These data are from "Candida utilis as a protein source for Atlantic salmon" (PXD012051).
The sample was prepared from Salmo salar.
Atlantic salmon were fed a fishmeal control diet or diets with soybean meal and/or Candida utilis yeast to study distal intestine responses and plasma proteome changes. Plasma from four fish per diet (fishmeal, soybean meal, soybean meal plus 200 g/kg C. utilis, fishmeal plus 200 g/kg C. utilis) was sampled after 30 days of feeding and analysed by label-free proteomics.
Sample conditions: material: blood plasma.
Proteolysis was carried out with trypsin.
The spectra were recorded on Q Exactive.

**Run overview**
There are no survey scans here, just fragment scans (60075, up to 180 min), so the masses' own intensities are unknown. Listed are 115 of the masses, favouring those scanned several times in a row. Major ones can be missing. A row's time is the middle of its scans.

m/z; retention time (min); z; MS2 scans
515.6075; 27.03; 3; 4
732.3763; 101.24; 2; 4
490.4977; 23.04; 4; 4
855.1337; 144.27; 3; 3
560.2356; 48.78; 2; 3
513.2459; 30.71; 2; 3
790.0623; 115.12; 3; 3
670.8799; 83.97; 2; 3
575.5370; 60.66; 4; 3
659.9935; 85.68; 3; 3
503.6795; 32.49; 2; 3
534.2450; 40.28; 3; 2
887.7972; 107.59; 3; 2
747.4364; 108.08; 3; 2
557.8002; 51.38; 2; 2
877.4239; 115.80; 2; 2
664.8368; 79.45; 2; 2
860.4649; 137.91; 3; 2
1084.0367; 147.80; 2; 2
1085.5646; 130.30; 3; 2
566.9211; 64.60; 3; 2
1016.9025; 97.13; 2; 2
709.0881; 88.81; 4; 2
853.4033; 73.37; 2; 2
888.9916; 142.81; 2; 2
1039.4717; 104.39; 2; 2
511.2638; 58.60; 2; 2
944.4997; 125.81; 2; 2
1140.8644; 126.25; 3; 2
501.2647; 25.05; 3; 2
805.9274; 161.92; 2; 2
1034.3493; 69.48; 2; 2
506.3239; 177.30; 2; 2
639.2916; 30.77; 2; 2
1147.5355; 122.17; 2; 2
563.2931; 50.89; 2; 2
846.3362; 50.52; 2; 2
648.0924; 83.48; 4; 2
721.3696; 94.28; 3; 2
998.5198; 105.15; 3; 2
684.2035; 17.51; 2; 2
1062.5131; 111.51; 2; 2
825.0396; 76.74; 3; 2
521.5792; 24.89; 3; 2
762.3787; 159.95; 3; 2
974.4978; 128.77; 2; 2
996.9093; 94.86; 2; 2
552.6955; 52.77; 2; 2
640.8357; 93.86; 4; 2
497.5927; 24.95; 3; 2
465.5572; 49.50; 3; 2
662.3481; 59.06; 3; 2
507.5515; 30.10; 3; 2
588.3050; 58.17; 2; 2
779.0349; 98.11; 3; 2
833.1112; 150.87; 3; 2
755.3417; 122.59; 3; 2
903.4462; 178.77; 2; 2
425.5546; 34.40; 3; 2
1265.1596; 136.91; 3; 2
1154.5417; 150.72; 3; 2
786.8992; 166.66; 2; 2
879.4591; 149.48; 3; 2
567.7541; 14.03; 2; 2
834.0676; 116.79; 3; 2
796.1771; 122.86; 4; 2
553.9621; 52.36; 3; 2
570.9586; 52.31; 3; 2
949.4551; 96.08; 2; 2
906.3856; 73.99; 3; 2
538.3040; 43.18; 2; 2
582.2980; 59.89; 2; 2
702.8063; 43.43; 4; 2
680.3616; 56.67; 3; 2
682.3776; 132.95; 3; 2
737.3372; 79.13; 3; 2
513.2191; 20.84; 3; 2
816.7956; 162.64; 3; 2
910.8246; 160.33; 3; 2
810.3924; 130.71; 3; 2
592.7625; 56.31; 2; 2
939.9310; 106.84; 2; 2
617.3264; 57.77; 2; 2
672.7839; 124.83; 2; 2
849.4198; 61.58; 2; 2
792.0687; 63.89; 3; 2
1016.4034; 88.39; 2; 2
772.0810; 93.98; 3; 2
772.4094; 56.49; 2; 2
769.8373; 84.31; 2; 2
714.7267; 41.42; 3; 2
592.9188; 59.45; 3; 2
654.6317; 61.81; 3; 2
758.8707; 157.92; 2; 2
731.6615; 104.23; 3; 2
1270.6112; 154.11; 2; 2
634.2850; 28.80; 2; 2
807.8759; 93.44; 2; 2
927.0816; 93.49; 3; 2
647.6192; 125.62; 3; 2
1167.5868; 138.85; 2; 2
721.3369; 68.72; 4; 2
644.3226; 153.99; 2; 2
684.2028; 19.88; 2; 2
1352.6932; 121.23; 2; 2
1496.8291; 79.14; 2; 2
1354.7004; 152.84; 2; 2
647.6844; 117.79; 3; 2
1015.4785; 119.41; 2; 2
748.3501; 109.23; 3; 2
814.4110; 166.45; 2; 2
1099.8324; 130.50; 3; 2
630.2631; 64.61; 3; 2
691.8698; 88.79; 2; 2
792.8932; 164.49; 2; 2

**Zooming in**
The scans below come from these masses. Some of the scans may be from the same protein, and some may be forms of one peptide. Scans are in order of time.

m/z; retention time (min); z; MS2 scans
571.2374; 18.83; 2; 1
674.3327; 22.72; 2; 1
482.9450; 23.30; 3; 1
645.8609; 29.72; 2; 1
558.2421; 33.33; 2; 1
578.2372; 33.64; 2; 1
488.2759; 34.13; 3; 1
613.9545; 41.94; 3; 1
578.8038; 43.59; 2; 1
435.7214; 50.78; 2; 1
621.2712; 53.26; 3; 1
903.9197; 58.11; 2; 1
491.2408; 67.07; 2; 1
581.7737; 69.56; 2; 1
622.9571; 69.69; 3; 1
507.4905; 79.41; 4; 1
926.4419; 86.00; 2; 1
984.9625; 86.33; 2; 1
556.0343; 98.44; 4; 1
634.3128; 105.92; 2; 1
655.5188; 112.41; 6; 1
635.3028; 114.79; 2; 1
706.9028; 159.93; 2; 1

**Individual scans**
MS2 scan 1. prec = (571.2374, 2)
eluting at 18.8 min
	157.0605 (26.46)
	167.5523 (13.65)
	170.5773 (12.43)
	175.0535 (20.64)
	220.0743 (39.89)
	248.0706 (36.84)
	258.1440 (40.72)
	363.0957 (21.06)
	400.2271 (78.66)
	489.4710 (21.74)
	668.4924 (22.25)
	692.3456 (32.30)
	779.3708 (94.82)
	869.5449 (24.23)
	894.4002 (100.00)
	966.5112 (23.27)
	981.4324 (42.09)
Fragment ions: 692.3456 is y6, 779.3708 is y7 +S, 894.4002 is y8 +D, 981.4324 is y9 +S, 248.0706 is b2 +C(cam)S, 363.0957 is b3 +D, 258.1440 is y2-H2O, 220.0743 is a2
Ranked matches:
1) C(cam)SDSTSDLEK, probability 0.90
Source protein: Serotransferrin-1 (tf1, P80426) (or a close relative)

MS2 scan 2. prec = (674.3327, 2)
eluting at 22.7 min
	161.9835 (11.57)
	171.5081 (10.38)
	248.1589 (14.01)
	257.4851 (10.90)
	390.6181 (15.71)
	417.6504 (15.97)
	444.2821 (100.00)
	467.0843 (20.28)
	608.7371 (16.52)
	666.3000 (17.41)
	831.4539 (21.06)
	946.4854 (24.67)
Fragment ions: 248.1589 is y2 +TK, 444.2821 is y4 +PV, 831.4539 is y8, 946.4854 is y9 +D
Ranked matches:
1) LC(cam)QDGTTQPVTK, probability 0.90
Source protein: Serotransferrin-1 (tf1, P80426) (or a close relative)

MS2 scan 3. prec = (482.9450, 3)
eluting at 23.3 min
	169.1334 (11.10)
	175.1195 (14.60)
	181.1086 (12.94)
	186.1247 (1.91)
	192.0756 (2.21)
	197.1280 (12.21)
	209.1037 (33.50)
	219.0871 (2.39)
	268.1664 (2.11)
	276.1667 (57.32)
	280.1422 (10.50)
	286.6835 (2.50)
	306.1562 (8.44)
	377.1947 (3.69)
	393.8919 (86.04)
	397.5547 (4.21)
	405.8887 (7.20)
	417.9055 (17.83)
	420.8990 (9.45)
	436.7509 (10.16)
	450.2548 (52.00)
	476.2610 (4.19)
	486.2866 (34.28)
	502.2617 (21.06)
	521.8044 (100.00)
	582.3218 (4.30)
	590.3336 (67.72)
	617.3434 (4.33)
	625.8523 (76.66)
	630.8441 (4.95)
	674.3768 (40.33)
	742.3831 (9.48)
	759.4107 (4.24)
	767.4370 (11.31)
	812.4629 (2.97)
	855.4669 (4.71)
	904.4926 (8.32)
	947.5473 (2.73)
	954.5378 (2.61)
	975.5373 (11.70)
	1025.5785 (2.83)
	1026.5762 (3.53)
Fragment ions: 175.1195 is y1 +R, 276.1667 is y2 +T, 502.2617 is y4 +PE, 759.4107 is y6 +TR, 436.7509 is y7^2+ +I, 486.2866 is y8^2+ +V, 590.3336 is y10^2+ +HA, 393.8919 is y10^3+, 625.8523 is y11^2+ +A, 674.3768 is y12^2+ +P, 197.1280 is b2 +VP, 268.1664 is b3 +A, 476.2610 is b5 +HA, 742.3831 is y6-NH3, 855.4669 is y7-NH3, 954.5378 is y8-NH3, 617.3434 is y11-NH3^2+, 169.1334 is a2, 181.1086 is int. AH-CO, 209.1037 is int. AH, 280.1422 is int. AHA, 306.1562 is int. PAH, 377.1947 is int. PAHA
Ranked matches:
1) VPAHAVITRPETR, probability 0.99
Source protein: Serotransferrin-1 (tf1, P80426) (or a close relative)

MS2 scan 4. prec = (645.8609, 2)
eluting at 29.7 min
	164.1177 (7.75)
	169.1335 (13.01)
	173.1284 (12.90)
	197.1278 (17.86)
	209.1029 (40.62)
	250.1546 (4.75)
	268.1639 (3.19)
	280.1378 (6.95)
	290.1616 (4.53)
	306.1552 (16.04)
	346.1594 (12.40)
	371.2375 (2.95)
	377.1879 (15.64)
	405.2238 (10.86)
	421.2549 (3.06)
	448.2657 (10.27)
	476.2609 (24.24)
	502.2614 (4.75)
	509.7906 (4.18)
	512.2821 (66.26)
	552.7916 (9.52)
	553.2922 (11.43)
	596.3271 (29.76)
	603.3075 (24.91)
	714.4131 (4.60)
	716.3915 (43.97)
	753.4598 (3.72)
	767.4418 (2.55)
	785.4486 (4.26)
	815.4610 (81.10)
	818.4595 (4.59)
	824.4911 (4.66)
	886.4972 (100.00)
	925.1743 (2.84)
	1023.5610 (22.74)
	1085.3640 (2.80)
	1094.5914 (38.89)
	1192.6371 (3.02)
Against scan 3, this peptide measures about 156.11 Da lighter. The peaks in common include that scan's b2, b3 and b5. Shifted by that mass, divided by the ion's charge: scan 3's y4 to 346.1594 (y3 here), y6 to 603.3075 (y5 here), y10^2+ to 512.2821 (y9^2+ here), y12^2+ to 596.3271 (y11^2+ here).
Fragment ions: 346.1594 is y3 +PET, 502.2614 is y4 +R, 603.3075 is y5 +T, 716.3915 is y6 +I, 815.4610 is y7 +V, 886.4972 is y8 +A, 1023.5610 is y9 +H, 512.2821 is y9^2+, 1094.5914 is y10 +A, 596.3271 is y11^2+ +P, 197.1278 is b2 +VP, 268.1639 is b3 +A, 405.2238 is b4 +H, 476.2609 is b5 +A, 250.1546 is b3-H2O, 169.1335 is a2, 448.2657 is a5, 209.1029 is int. AH, 280.1378 is int. AHA, 306.1552 is int. PAH, 371.2375 is int. ITR, 421.2549 is int. HAVI
Ranked matches:
1) VPAHAVITRPET, probability 0.99
Source protein: Serotransferrin-1 (tf1, P80426) (or a close relative)

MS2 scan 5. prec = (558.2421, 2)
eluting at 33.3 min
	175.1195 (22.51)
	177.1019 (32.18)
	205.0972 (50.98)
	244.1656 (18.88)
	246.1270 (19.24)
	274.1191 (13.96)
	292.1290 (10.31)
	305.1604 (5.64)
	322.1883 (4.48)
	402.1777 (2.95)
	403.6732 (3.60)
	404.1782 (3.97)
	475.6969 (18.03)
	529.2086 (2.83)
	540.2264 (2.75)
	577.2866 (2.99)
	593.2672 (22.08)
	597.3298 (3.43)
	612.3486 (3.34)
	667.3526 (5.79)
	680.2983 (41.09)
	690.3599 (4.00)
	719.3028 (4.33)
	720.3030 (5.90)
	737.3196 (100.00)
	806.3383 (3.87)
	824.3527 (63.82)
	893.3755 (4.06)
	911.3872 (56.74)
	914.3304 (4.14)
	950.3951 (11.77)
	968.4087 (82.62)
Fragment ions: 175.1195 is y1 +R, 322.1883 is y2 +F, 593.2672 is y5 +D(-h2o)SS, 680.2983 is y6 +S, 737.3196 is y7 +G, 824.3527 is y8 +S, 911.3872 is y9 +S, 968.4087 is y10 +G, 205.0972 is b2 +FG, 292.1290 is b3 +S, 305.1604 is y2-NH3, 719.3028 is y7-H2O, 720.3030 is y7-NH3, 806.3383 is y8-H2O, 403.6732 is y8-H2O^2+, 893.3755 is y9-H2O, 950.3951 is y10-H2O, 475.6969 is y10-H2O^2+, 274.1191 is b3-H2O, 177.1019 is a2
Ranked matches:
1) FGSSGSD(-h2o)SSFR, probability 0.65
2) FGSSGSDS(-h2o)SFR, probability 0.10
3) FGSSGSDSS(-h2o)FR, probability 0.10
The doubt is over which residue is modified.
Source protein: Serotransferrin-1 (tf1, P80426) (or a close relative)

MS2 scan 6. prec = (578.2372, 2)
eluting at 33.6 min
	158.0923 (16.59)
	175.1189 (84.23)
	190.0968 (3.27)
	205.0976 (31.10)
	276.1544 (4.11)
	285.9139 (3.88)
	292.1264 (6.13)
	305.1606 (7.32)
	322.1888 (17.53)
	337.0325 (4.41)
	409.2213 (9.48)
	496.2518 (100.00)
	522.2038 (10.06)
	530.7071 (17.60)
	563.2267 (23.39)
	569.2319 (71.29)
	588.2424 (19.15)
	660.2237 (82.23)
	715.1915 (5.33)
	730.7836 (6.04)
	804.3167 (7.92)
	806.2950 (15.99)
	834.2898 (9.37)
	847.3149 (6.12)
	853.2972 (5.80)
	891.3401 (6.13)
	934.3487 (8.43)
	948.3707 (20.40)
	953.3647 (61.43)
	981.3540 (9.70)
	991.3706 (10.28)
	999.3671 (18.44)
Fragment ions: 175.1189 is y1 +R, 322.1888 is y2 +F, 409.2213 is y3 +S, 496.2518 is y4 +S, 205.0976 is b2 +FG, 292.1264 is b3 +S, 660.2237 is b7, 834.2898 is b9 +SS, 981.3540 is b10 +F, 158.0923 is y1-NH3, 305.1606 is y2-NH3, 847.3149 is y8-NH3, 934.3487 is y9-NH3, 991.3706 is y10-NH3, 806.2950 is a9, 953.3647 is a10, 569.2319 is parent-H2O^2+
Ranked matches:
1) FGSSGSDSSFR, carrying a sodium ion in place of a proton (+21.982 Da) at an undetermined site, probability 0.90
Source protein: Serotransferrin-1 (tf1, P80426) (or a close relative)

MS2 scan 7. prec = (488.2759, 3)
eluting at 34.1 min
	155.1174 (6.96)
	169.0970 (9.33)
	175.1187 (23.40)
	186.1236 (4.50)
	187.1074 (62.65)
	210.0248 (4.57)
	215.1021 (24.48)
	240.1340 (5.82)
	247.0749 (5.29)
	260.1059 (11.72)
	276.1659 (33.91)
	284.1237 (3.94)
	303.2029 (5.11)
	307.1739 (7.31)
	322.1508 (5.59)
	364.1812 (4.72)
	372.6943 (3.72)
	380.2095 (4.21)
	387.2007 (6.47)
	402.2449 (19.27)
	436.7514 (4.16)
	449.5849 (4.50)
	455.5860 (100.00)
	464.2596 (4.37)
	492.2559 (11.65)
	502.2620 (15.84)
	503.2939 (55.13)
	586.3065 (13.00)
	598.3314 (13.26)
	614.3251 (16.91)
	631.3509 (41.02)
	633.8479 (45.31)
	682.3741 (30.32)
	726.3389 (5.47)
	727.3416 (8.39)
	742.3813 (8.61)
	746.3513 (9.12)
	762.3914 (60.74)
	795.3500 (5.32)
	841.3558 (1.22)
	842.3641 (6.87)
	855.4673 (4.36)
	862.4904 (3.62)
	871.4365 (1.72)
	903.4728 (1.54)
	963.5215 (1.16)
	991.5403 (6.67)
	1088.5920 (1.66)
Relative to scan 3, this peptide measures about 15.99 Da heavier. Shared peaks include scan 3's y1, y2, y4 and y7^2+. Moved by the same mass, divided by the ion's charge: that scan's b5 to 492.2559, y10^2+ to 598.3314, y11^2+ to 633.8479, y12^2+ to 682.3741.
Fragment ions: 175.1187 is y1 +R, 276.1659 is y2 +T, 502.2620 is y4 +PE, 380.2095 is y6^2+ +TR, 436.7514 is y7^2+ +I, 598.3314 is y10^2+ +H(ox)AV, 633.8479 is y11^2+ +A, 682.3741 is y12^2+ +P, 492.2559 is b5, 387.2007 is y3-H2O, 742.3813 is y6-NH3, 855.4673 is y7-NH3, 464.2596 is a5, 322.1508 is int. PAH(ox)
Ranked matches:
1) VPAH(ox)AVITRPETR, probability 0.75
2) none of these, probability 0.25
Source protein: Serotransferrin-1 (tf1, P80426) (or a close relative), if the peptide is right

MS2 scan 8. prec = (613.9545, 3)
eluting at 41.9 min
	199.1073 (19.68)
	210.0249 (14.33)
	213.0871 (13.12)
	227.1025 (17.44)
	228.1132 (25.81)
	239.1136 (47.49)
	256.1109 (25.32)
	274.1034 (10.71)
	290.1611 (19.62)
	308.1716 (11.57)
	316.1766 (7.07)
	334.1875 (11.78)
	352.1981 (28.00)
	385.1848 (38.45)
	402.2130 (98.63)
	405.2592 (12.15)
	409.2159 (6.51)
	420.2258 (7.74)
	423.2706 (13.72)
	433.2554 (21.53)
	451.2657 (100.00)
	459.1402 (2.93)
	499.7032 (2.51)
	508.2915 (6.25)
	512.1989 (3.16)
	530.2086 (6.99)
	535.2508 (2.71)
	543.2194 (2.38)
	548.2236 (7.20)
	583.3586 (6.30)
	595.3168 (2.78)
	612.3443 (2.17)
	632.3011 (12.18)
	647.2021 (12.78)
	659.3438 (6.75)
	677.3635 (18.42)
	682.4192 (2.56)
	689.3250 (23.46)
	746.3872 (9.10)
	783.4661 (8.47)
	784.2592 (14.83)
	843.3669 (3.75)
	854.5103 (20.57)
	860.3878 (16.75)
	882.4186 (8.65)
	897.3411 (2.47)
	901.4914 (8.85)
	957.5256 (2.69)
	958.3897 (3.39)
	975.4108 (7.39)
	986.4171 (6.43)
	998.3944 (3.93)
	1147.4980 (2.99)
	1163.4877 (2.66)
Fragment ions: 420.2258 is y3 +W(ox)AK, 535.2508 is y4 +D, 632.3011 is y5 +P, 689.3250 is y6 +G, 860.3878 is y8 +GN, 975.4108 is y9 +D, 1163.4877 is y11 +ST, 239.1136 is b2 +HT, 352.1981 is b3 +I, 451.2657 is b4 +V, 677.3635 is b6 +PE, 402.2130 is y3-H2O, 843.3669 is y8-NH3, 958.3897 is y9-NH3, 334.1875 is b3-H2O, 433.2554 is b4-H2O, 659.3438 is b6-H2O, 746.3872 is b7-H2O, 423.2706 is a4, 199.1073 is int. PE-CO, 213.0871 is int. PD, 227.1025 is int. PE, 274.1034 is int. TDG, 530.2086 is int. PESTD
Ranked matches:
1) HTIVPESTDGNGPDW(ox)AK, probability 0.75
2) none of these, probability 0.25
Source protein: Serotransferrin-1 (tf1, P80426) (or a close relative), if the peptide is right

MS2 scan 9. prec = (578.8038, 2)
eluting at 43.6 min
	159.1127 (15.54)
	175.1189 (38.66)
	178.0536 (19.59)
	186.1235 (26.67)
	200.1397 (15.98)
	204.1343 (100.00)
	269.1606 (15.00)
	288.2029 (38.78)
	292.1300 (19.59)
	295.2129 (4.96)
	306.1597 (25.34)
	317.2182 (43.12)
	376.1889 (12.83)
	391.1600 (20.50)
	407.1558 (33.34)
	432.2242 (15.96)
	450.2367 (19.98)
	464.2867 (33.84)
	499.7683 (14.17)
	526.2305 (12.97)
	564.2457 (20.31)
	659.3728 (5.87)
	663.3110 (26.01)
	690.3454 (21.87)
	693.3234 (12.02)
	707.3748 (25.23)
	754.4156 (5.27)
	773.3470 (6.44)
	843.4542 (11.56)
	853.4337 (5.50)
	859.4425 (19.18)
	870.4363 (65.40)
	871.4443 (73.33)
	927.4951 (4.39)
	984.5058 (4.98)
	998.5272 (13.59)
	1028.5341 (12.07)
Fragment ions: 204.1343 is y2 +GK, 317.2182 is y3 +L, 464.2867 is y4 +F, 707.3748 is y6 +QD, 870.4363 is y7 +Y, 998.5272 is y8 +K, 499.7683 is y8^2+, 450.2367 is b4, 693.3234 is b6 +QD, 186.1235 is y2-H2O, 690.3454 is y6-NH3, 269.1606 is b3-H2O, 432.2242 is b4-H2O, 292.1300 is int. YQ, 376.1889 is int. DFL, 391.1600 is int. QDF, 407.1558 is int. YQD
Ranked matches:
1) GTKYQDFLGK, probability 0.99
Source protein: Serotransferrin-1 (tf1, P80426) (or a close relative)

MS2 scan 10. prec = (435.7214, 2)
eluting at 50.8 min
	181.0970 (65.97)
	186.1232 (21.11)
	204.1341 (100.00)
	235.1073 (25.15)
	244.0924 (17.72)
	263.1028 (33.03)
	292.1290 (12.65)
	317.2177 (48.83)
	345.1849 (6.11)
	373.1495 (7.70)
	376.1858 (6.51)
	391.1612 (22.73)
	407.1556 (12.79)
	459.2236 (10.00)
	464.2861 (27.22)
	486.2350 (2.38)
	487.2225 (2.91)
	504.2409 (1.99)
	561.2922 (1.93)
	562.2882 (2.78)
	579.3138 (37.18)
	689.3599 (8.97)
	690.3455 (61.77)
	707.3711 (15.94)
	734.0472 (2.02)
Compared with scan 9, the neutral mass is about 286.16 Da lighter. The peaks in common include that scan's y2, y3, y4 and y6. Shifted by that mass: scan 9's b6 to 407.1556 (b3 here).
Fragment ions: 204.1341 is y2 +GK, 317.2177 is y3 +L, 464.2861 is y4 +F, 579.3138 is y5 +D, 707.3711 is y6 +Q, 292.1290 is b2 +YQ, 407.1556 is b3 +D, 186.1232 is y2-H2O, 562.2882 is y5-NH3, 689.3599 is y6-H2O, 690.3455 is y6-NH3, 345.1849 is y6-H2O^2+, 235.1073 is int. DF-CO, 244.0924 is int. QD, 263.1028 is int. DF, 376.1858 is int. DFL, 391.1612 is int. QDF, 504.2409 is int. QDFL
Ranked matches:
1) YQDFLGK, probability 0.99
Source protein: Serotransferrin-1 (tf1, P80426) (or a close relative)

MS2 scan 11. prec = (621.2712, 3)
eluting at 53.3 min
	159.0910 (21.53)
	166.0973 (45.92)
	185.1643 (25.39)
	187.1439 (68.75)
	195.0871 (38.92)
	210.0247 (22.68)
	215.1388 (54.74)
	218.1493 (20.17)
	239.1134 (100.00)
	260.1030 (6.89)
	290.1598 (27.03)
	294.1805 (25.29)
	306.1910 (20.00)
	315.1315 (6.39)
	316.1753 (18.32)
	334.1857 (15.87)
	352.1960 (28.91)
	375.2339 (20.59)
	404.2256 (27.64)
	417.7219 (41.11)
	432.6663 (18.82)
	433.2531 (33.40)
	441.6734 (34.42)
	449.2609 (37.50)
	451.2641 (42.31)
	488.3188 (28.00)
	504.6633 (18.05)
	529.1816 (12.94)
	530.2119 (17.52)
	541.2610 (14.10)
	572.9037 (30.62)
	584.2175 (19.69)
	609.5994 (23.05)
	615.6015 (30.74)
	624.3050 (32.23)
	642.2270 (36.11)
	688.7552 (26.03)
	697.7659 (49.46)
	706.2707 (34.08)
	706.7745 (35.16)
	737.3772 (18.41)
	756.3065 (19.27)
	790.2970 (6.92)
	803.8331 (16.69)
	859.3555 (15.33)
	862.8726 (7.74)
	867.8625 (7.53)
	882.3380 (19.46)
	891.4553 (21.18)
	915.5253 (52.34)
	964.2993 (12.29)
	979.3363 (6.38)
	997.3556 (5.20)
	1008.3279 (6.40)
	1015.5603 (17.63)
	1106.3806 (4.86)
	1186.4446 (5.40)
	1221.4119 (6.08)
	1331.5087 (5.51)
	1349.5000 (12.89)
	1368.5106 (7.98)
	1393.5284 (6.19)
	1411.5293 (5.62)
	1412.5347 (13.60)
Fragment ions: 218.1493 is y2 +AK, 404.2256 is y3 +W, 882.3380 is y8, 441.6734 is y8^2+, 997.3556 is y9 +D, 1411.5293 is y13, 706.2707 is y13^2+, 862.8726 is y16^2+ +TIV, 239.1134 is b2 +HT, 352.1960 is b3 +I, 451.2641 is b4 +V, 432.6663 is y8-H2O^2+, 584.2175 is y11-H2O^2+, 1393.5284 is y13-H2O, 697.7659 is y13-NH3^2+, 803.8331 is y15-NH3^2+, 334.1857 is b3-H2O, 433.2531 is b4-H2O, 615.6015 is parent-NH3^3+, 159.0910 is imm(W), 706.7745 is y13^2+ isotope
Ranked matches:
1) HTIVPESTDGNGPDWAK with a calcium ion in place of two protons (+37.947 Da); the site is not settled, probability 0.90
Source protein: Serotransferrin-1 (tf1, P80426) (or a close relative)

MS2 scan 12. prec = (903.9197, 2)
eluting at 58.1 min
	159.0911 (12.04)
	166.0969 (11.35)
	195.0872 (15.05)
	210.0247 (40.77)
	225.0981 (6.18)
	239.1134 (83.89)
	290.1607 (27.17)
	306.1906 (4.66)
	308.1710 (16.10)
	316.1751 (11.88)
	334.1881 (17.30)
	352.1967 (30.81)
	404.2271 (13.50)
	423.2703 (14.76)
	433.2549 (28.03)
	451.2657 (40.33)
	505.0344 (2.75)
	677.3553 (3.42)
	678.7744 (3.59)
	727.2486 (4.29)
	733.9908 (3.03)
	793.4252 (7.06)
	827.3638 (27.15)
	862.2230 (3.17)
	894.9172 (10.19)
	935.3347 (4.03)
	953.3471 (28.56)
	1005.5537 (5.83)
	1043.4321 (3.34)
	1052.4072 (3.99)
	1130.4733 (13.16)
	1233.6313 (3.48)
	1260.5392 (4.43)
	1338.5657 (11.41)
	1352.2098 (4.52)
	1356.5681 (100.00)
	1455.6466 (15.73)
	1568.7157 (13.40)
Fragment ions: 404.2271 is y3 +WAK, 827.3638 is y8, 1043.4321 is y10 +TD, 1130.4733 is y11 +S, 1356.5681 is y13 +PE, 1455.6466 is y14 +V, 1568.7157 is y15 +I, 239.1134 is b2 +HT, 352.1967 is b3 +I, 451.2657 is b4 +V, 677.3553 is b6 +PE, 1338.5657 is y13-H2O, 334.1881 is b3-H2O, 433.2549 is b4-H2O, 423.2703 is a4, 894.9172 is parent-H2O^2+, 159.0911 is imm(W)
Ranked matches:
1) HTIVPESTDGN(-nh3)GPDWAK, probability 0.35
2) none of these, probability 0.65
Source protein: Serotransferrin-1 (tf1, P80426) (or a close relative), if the peptide is right

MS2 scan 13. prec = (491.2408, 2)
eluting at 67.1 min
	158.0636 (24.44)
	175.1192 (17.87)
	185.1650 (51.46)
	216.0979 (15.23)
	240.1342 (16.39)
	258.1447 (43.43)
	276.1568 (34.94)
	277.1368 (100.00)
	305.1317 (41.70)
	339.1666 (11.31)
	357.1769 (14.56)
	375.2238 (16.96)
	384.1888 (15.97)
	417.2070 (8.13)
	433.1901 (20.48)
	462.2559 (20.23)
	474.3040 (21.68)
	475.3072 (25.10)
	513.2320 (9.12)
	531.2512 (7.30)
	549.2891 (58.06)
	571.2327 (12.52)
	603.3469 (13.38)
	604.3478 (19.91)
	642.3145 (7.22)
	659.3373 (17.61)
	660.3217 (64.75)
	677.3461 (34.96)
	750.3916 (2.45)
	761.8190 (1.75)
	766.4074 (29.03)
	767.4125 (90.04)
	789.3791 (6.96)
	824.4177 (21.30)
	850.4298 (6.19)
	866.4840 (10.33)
Fragment ions: 276.1568 is y2 +EK, 375.2238 is y3 +V, 462.2559 is y4 +S, 549.2891 is y5 +S, 677.3461 is y6 +Q, 824.4177 is y7 +F, 158.0636 is b1 +(+26)-M, 305.1317 is b2 +F, 433.1901 is b3 +Q, 258.1447 is y2-H2O, 659.3373 is y6-H2O, 660.3217 is y6-NH3, 277.1368 is a2, 216.0979 is int. QS
Ranked matches:
1) (+26)-MFQSSVEK, probability 0.90
Source protein: Serotransferrin-1 (tf1, P80426) (or a close relative)

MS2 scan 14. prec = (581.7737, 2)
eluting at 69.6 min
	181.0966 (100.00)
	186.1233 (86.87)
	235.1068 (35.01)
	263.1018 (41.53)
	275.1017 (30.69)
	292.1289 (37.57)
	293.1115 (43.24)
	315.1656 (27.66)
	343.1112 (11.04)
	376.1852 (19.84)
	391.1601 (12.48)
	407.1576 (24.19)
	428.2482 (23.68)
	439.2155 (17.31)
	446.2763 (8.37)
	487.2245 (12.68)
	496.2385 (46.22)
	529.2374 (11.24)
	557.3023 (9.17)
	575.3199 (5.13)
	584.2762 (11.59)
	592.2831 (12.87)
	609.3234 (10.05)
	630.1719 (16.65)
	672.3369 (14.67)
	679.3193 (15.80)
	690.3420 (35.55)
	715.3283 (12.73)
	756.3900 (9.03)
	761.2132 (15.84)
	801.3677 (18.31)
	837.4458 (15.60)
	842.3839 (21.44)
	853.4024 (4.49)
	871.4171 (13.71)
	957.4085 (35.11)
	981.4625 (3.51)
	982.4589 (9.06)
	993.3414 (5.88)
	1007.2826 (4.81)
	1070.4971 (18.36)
Compared with scan 10, the neutral mass is about 292.10 Da heavier. Recurring here: scan 10's b2 and b3. Shifted by that mass: scan 10's y2 to 496.2385 (y4 here), y3 to 609.3234 (y5 here), y4 to 756.3900 (y6 here), y5 to 871.4171 (y7 here).
Fragment ions: 439.2155 is y3 +KEY, 496.2385 is y4 +G, 609.3234 is y5 +L, 756.3900 is y6 +F, 871.4171 is y7 +D, 292.1289 is b2 +YQ, 407.1576 is b3 +D, 981.4625 is b8, 293.1115 is y2-H2O, 853.4024 is y7-H2O, 982.4589 is y8-NH3, 275.1017 is b2-NH3, 315.1656 is int. GKE, 376.1852 is int. DFL, 391.1601 is int. QDF, 428.2482 is int. LGKE, 446.2763 is int. FLGK
Ranked matches:
1) YQDFLGKEY, probability 0.99
Source protein: Serotransferrin-1 (tf1, P80426) (or a close relative)

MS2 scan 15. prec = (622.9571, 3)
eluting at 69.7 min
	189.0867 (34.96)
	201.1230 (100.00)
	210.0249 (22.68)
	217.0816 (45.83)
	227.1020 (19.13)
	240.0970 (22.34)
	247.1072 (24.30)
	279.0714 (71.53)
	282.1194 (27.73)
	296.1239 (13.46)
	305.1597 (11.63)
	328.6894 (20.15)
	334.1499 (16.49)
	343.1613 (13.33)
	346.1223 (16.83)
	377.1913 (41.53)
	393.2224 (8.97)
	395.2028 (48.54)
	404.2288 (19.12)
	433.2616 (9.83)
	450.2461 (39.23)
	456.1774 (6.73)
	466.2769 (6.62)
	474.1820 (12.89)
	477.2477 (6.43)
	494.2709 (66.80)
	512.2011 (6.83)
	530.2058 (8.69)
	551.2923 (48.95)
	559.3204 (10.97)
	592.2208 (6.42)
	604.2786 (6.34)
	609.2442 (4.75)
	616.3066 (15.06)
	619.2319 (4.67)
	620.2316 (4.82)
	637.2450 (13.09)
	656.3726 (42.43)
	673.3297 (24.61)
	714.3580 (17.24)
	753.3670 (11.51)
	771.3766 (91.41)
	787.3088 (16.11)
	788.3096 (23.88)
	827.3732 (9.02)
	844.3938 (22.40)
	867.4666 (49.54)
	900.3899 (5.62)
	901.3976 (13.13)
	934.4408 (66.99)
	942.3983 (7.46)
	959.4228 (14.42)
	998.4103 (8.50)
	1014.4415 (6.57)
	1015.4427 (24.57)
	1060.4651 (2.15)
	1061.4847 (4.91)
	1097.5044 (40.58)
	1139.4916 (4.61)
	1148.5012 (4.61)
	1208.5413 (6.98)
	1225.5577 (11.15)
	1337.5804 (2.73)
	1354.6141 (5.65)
Fragment ions: 404.2288 is y3 +WAK, 616.3066 is y5 +PD, 673.3297 is y6 +G, 844.3938 is y8 +GN, 959.4228 is y9 +D, 1060.4651 is y10 +T, 282.1194 is b2 +(carb)-HT, 395.2028 is b3 +I, 494.2709 is b4 +V, 201.1230 is y2-NH3, 827.3732 is y8-NH3, 942.3983 is y9-NH3, 377.1913 is b3-H2O, 466.2769 is a4, 530.2058 is int. PESTD
Ranked matches:
1) (carb)-HTIVPESTDGNGPDWAK, probability 0.90
Source protein: Serotransferrin-1 (tf1, P80426) (or a close relative)

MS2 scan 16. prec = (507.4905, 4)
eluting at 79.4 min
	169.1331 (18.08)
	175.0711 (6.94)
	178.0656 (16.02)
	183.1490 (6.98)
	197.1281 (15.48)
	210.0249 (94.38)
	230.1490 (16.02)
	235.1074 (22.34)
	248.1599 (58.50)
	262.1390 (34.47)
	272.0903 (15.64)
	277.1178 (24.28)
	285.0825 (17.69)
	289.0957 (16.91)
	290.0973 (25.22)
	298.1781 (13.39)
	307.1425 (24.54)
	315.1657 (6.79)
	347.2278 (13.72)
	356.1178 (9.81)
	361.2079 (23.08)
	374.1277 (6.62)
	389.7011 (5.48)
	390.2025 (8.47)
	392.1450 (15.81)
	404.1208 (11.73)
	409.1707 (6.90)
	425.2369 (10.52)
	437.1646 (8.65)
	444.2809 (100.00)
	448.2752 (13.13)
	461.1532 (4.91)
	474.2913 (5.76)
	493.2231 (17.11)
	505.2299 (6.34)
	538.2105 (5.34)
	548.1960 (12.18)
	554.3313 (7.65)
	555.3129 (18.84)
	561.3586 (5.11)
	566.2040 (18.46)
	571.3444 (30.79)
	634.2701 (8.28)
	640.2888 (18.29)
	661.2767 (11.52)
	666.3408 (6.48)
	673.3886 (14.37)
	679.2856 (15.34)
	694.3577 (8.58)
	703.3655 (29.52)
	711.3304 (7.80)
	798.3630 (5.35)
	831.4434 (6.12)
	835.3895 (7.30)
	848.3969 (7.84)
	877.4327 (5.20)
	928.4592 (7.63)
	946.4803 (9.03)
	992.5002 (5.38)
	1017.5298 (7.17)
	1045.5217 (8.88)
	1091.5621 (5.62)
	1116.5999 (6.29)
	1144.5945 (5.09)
Fragment ions: 248.1599 is y2 +TK, 347.2278 is y3 +V, 444.2809 is y4 +P, 673.3886 is y6 +TQ, 946.4803 is y9 +DGT, 175.0711 is b2 +SS, 290.0973 is b3 +D, 437.1646 is b4 +F, 566.2040 is b5 +E, 679.2856 is b6 +L, 230.1490 is y2-H2O, 554.3313 is y5-H2O, 555.3129 is y5-NH3, 272.0903 is b3-H2O, 548.1960 is b5-H2O, 661.2767 is b6-H2O, 409.1707 is a4, 538.2105 is a5, 390.2025 is int. FEL, 392.1450 is int. DFE, 404.1208 is int. C(cam)QD, 505.2299 is int. DFEL
Ranked matches:
1) SSDFELLC(cam)QDGTTQPVTK selected as M+1, probability 0.98
Source protein: Serotransferrin-1 (tf1, P80426) (or a close relative)

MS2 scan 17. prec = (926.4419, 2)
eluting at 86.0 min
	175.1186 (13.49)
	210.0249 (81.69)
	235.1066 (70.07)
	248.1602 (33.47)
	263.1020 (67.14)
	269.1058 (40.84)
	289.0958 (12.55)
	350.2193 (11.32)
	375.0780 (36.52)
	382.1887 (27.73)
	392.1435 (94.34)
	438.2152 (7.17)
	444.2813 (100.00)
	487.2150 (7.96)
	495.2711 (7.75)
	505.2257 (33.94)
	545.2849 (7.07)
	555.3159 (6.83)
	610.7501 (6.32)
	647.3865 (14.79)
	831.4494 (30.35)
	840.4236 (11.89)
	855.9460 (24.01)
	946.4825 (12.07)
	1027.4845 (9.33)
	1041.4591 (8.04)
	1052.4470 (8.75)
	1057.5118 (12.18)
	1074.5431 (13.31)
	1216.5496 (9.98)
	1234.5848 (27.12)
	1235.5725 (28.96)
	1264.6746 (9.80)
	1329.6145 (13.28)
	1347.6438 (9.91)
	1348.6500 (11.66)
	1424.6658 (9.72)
Compared with scan 2, this peptide measures about 504.22 Da heavier. The peaks in common include scan 2's y2, y4, y8 and y9.
Fragment ions: 248.1602 is y2 +TK, 444.2813 is y4 +PV, 831.4494 is y8, 946.4825 is y9 +D, 1074.5431 is y10 +Q, 1234.5848 is y11 +C(cam), 1347.6438 is y12 +L, 263.1020 is b2 +DF, 392.1435 is b3 +E, 505.2257 is b4 +L, 555.3159 is y5-NH3, 1057.5118 is y10-NH3, 1216.5496 is y11-H2O, 487.2150 is b4-H2O, 235.1066 is a2, 289.0958 is int. C(cam)Q, 1348.6500 is y12 isotope
Ranked matches:
1) DFELLC(cam)QDGTTQPVTK, probability 0.99
Source protein: Serotransferrin-1 (tf1, P80426) (or a close relative)

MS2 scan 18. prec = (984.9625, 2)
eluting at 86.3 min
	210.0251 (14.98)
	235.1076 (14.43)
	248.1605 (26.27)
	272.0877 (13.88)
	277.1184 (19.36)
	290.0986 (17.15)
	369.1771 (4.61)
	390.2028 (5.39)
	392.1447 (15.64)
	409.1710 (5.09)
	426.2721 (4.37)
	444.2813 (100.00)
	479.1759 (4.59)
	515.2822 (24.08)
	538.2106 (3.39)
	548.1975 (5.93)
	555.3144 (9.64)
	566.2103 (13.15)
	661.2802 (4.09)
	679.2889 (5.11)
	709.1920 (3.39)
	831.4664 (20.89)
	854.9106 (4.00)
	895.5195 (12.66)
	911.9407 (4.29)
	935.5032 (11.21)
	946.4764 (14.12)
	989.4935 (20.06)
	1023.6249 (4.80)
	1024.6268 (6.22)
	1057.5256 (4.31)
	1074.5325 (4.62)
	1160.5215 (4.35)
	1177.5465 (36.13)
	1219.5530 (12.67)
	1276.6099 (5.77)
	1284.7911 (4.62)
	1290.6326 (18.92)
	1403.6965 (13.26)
Relative to scan 17, the neutral mass is about 117.04 Da heavier. Shared peaks include scan 17's y2, y4, y8, y9 and y10.
Fragment ions: 248.1605 is y2 +TK, 444.2813 is y4 +PV, 831.4664 is y8, 946.4764 is y9 +D, 1074.5325 is y10 +Q, 1177.5465 is y11 +C, 1290.6326 is y12 +L, 1403.6965 is y13 +L, 290.0986 is b3 +SSD, 566.2103 is b5 +FE, 679.2889 is b6 +L, 426.2721 is y4-H2O, 555.3144 is y5-NH3, 1057.5256 is y10-NH3, 1160.5215 is y11-NH3, 272.0877 is b3-H2O, 548.1975 is b5-H2O, 661.2802 is b6-H2O, 538.2106 is a5, 277.1184 is int. FE, 390.2028 is int. FEL, 392.1447 is int. DFE, 479.1759 is int. SDFE
Ranked matches:
1) SSDFELLCQDGTTQPVTK, probability 0.99
Source protein: Serotransferrin-1 (tf1, P80426) (or a close relative)

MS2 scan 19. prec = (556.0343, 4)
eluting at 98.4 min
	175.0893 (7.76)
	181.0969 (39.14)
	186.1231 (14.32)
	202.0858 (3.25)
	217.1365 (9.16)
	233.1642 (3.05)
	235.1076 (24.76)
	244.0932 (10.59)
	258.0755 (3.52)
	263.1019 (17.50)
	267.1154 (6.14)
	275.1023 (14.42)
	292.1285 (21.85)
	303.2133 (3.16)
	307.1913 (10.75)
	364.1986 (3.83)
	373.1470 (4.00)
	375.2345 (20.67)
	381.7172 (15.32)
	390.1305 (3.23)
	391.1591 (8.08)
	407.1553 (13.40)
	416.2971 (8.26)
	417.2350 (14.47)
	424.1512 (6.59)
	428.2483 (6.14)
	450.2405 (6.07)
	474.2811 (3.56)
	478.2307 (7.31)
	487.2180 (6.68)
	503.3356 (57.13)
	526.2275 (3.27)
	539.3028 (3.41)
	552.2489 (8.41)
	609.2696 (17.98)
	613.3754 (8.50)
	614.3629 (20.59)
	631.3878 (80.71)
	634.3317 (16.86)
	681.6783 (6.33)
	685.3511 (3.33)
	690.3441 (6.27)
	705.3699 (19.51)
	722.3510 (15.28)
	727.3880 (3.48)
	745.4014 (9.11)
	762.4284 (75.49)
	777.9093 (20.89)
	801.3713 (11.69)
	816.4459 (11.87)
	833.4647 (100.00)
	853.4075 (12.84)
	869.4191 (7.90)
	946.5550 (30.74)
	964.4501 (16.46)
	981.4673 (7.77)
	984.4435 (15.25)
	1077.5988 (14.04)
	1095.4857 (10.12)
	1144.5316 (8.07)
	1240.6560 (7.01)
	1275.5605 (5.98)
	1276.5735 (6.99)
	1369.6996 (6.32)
Against scan 14, the neutral mass is about 1058.58 Da heavier. Shared peaks include scan 14's b2, b3 and b8.
Fragment ions: 303.2133 is y2 +RK, 416.2971 is y3 +L, 631.3878 is y5 +QS, 762.4284 is y6 +M, 381.7172 is y6^2+, 833.4647 is y7 +A, 417.2350 is y7^2+, 946.5550 is y8 +I, 1077.5988 is y9 +M, 539.3028 is y9^2+, 1240.6560 is y10 +Y, 1369.6996 is y11 +E, 685.3511 is y11^2+, 777.9093 is y13^2+ +GK, 292.1285 is b2 +YQ, 407.1553 is b3 +D, 981.4673 is b8, 1144.5316 is b9 +Y, 1275.5605 is b10 +M, 613.3754 is y5-H2O, 614.3629 is y5-NH3, 307.1913 is y5-H2O^2+, 745.4014 is y6-NH3, 816.4459 is y7-NH3, 275.1023 is b2-NH3, 390.1305 is b3-NH3, 186.1231 is int. GK, 235.1076 is int. DF-CO, 244.0932 is int. QD, 263.1019 is int. DF, 391.1591 is int. QDF, 424.1512 is int. EYM, 428.2483 is int. LGKE, 478.2307 is int. GKEY, 552.2489 is int. KEYM, 1276.5735 is b10 isotope
Ranked matches:
1) YQDFLGKEYMIAMQSLRK, probability 0.99
Source protein: Serotransferrin-1 (tf1, P80426) (or a close relative)

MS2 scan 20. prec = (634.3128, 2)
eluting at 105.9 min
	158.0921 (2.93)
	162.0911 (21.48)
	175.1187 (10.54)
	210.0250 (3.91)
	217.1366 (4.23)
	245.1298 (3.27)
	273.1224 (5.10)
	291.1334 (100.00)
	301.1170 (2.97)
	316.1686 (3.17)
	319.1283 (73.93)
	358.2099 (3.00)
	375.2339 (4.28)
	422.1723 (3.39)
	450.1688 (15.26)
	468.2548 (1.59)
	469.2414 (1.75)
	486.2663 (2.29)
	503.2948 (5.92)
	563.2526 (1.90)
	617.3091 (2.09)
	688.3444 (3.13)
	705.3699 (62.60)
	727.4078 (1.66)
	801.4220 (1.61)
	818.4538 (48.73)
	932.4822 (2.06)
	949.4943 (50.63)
Fragment ions: 175.1187 is y1 +R, 375.2339 is y3 +SL, 503.2948 is y4 +Q, 705.3699 is y6 +AM, 818.4538 is y7 +I, 949.4943 is y8 +M, 319.1283 is b2 +(+26)-EY, 450.1688 is b3 +M, 563.2526 is b4 +I, 158.0921 is y1-NH3, 358.2099 is y3-NH3, 486.2663 is y4-NH3, 617.3091 is y5-NH3, 688.3444 is y6-NH3, 801.4220 is y7-NH3, 301.1170 is b2-H2O, 291.1334 is a2, 422.1723 is a3, 217.1366 is int. MI-CO, 245.1298 is int. MI, 316.1686 is int. MIA
Ranked matches:
1) (+26)-EYMIAMQSLR, probability 0.90
Source protein: Serotransferrin-1 (tf1, P80426) (or a close relative)

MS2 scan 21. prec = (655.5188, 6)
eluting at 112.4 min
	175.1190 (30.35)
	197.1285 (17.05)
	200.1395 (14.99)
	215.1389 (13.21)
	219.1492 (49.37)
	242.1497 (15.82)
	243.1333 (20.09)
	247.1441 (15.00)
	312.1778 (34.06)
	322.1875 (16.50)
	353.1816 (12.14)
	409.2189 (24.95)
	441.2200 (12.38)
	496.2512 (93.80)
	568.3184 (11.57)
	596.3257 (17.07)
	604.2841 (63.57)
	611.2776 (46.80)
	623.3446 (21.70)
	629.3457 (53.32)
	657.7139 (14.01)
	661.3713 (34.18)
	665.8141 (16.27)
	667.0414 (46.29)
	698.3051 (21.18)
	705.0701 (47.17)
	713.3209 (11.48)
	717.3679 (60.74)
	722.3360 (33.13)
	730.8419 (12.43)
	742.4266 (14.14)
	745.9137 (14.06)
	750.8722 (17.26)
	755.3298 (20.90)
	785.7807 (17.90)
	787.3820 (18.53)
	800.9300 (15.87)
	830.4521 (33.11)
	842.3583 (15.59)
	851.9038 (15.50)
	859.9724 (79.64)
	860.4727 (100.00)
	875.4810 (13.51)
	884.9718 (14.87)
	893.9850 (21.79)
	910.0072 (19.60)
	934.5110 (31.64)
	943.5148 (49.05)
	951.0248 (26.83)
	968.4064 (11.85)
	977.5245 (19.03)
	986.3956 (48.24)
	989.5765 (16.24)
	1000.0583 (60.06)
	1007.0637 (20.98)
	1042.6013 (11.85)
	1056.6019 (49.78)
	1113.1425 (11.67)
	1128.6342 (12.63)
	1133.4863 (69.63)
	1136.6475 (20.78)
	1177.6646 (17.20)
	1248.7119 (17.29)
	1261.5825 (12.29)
Fragment ions: 175.1190 is y1 +R, 322.1875 is y2 +F, 409.2189 is y3 +S, 496.2512 is y4 +S, 611.2776 is y5 +D, 698.3051 is y6 +S, 755.3298 is y7 +G, 842.3583 is y8 +S, 1133.4863 is y11 +FGS, 1261.5825 is y12 +K, 730.8419 is y14^2+ +QA, 787.3820 is y15^2+ +L, 851.9038 is y16^2+ +E, 197.1285 is b2 +VP, 800.9300 is b15^2+, 943.5148 is b18^2+ +VVS, 629.3457 is b18^3+, 1000.0583 is b19^2+ +I, 667.0414 is b19^3+, 1056.6019 is b20^2+ +L, 1113.1425 is b21^2+ +L, 742.4266 is b21^3+, 1177.6646 is b22^2+ +E, 968.4064 is y10-H2O, 934.5110 is b18-H2O^2+, 200.1395 is int. AK, 215.1389 is int. IT, 242.1497 is int. LQ, 243.1333 is int. LE
Ranked matches:
1) VPAHAVITRPETRGDVVSILLELQAKFGSSGSDSSFR selected as M+1, probability 0.98
Source protein: Serotransferrin-1 (tf1, P80426) (or a close relative)

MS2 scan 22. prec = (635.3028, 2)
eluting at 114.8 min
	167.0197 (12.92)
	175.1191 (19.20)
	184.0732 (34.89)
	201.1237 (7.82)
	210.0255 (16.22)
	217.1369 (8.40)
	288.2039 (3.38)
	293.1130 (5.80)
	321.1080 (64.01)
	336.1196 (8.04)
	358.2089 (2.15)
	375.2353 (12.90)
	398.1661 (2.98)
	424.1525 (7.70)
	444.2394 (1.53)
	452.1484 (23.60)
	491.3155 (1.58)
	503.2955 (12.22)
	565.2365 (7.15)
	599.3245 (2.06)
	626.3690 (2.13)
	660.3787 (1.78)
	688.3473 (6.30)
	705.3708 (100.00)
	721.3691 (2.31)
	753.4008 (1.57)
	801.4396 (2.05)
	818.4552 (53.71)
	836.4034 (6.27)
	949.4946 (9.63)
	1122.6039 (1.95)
Relative to scan 20, this peptide measures about 1.98 Da heavier. Shared peaks include that scan's y1, y3, y4, y6, y7 and y8. Moved by the same mass: that scan's b2 to 321.1080, b3 to 452.1484, b4 to 565.2365.
Fragment ions: 175.1191 is y1 +R, 288.2039 is y2 +L, 375.2353 is y3 +S, 503.2955 is y4 +Q, 705.3708 is y6 +AM, 818.4552 is y7 +I, 949.4946 is y8 +M, 321.1080 is b2 +(fo)-EY, 452.1484 is b3 +M, 565.2365 is b4 +I, 358.2089 is y3-NH3, 688.3473 is y6-NH3, 293.1130 is a2, 424.1525 is a3, 201.1237 is int. SL
Ranked matches:
1) (fo)-EYMIAMQSLR, probability 0.90
Source protein: Serotransferrin-1 (tf1, P80426) (or a close relative)

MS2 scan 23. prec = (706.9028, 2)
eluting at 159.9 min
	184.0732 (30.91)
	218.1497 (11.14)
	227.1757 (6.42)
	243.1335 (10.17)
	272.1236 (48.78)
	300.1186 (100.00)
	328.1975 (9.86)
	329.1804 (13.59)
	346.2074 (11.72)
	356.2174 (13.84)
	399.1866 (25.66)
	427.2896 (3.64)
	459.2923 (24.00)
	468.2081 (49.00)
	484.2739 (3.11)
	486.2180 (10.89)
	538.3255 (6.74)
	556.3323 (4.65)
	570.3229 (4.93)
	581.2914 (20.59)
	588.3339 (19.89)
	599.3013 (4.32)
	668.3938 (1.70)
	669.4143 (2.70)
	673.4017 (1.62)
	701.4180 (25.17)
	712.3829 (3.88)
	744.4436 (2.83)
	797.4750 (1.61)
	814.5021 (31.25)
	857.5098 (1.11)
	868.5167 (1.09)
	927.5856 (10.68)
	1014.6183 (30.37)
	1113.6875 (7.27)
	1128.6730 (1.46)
Fragment ions: 218.1497 is y2 +AK, 346.2074 is y3 +Q, 459.2923 is y4 +L, 588.3339 is y5 +E, 701.4180 is y6 +L, 814.5021 is y7 +L, 927.5856 is y8 +I, 1014.6183 is y9 +S, 1113.6875 is y10 +V, 300.1186 is b3 +(fo)-GDV, 399.1866 is b4 +V, 486.2180 is b5 +S, 599.3013 is b6 +I, 712.3829 is b7 +L, 328.1975 is y3-H2O, 329.1804 is y3-NH3, 570.3229 is y5-H2O, 797.4750 is y7-NH3, 468.2081 is b5-H2O, 581.2914 is b6-H2O, 272.1236 is a3, 227.1757 is int. IL, 243.1335 is int. LE, 356.2174 is int. LLE, 427.2896 is int. SILL, 484.2739 is int. LELQ
Ranked matches:
1) (fo)-GDVVSILLELQAK, probability 0.90
Source protein: Serotransferrin-1 (tf1, P80426) (or a close relative)

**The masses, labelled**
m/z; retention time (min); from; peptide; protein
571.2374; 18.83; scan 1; C(cam)SDSTSDLEK; tf1 (or a close relative)
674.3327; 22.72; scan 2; LC(cam)QDGTTQPVTK; tf1 (or a close relative)
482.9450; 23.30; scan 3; VPAHAVITRPETR; tf1 (or a close relative)
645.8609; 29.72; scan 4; VPAHAVITRPET; tf1 (or a close relative)
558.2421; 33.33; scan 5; FGSSGSD(-h2o)SSFR (site uncertain); tf1 (or a close relative)
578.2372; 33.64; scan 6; FGSSGSDSSFR + a sodium ion in place of a proton (+21.982 Da) (site open); tf1 (or a close relative)
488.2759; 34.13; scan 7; VPAH(ox)AVITRPETR (uncertain); tf1 (or a close relative), if the peptide is right
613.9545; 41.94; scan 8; HTIVPESTDGNGPDW(ox)AK (uncertain); tf1 (or a close relative), if the peptide is right
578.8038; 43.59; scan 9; GTKYQDFLGK; tf1 (or a close relative)
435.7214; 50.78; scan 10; YQDFLGK; tf1 (or a close relative)
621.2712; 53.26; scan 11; HTIVPESTDGNGPDWAK plus a calcium ion in place of two protons (+37.947 Da), site not determined; tf1 (or a close relative)
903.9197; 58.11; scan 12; HTIVPESTDGN(-nh3)GPDWAK (only a guess); tf1 (or a close relative), if the peptide is right
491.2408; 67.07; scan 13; (+26)-MFQSSVEK; tf1 (or a close relative)
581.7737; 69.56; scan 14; YQDFLGKEY; tf1 (or a close relative)
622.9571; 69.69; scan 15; (carb)-HTIVPESTDGNGPDWAK; tf1 (or a close relative)
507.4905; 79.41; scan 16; SSDFELLC(cam)QDGTTQPVTK selected as M+1; tf1 (or a close relative)
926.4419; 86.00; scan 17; DFELLC(cam)QDGTTQPVTK; tf1 (or a close relative)
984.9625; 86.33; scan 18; SSDFELLCQDGTTQPVTK; tf1 (or a close relative)
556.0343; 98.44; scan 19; YQDFLGKEYMIAMQSLRK; tf1 (or a close relative)
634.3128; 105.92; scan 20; (+26)-EYMIAMQSLR; tf1 (or a close relative)
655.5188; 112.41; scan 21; VPAHAVITRPETRGDVVSILLELQAKFGSSGSDSSFR selected as M+1; tf1 (or a close relative)
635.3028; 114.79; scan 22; (fo)-EYMIAMQSLR; tf1 (or a close relative)
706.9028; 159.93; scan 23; (fo)-GDVVSILLELQAK; tf1 (or a close relative)

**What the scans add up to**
- Scans 1, 2, 3, 4, 5, 6, 9, 10, 11, 13, 14, 15, 16, 17, 18, 19, 20, 21, 22 and 23: 16 peptides of Serotransferrin-1 (tf1, P80426). These scans cover residues 542-558, 562-579, 588-632 and 649-679 of its 690 residues. Each could also come from a close relative. Scans 7, 8 and 12 may belong here too.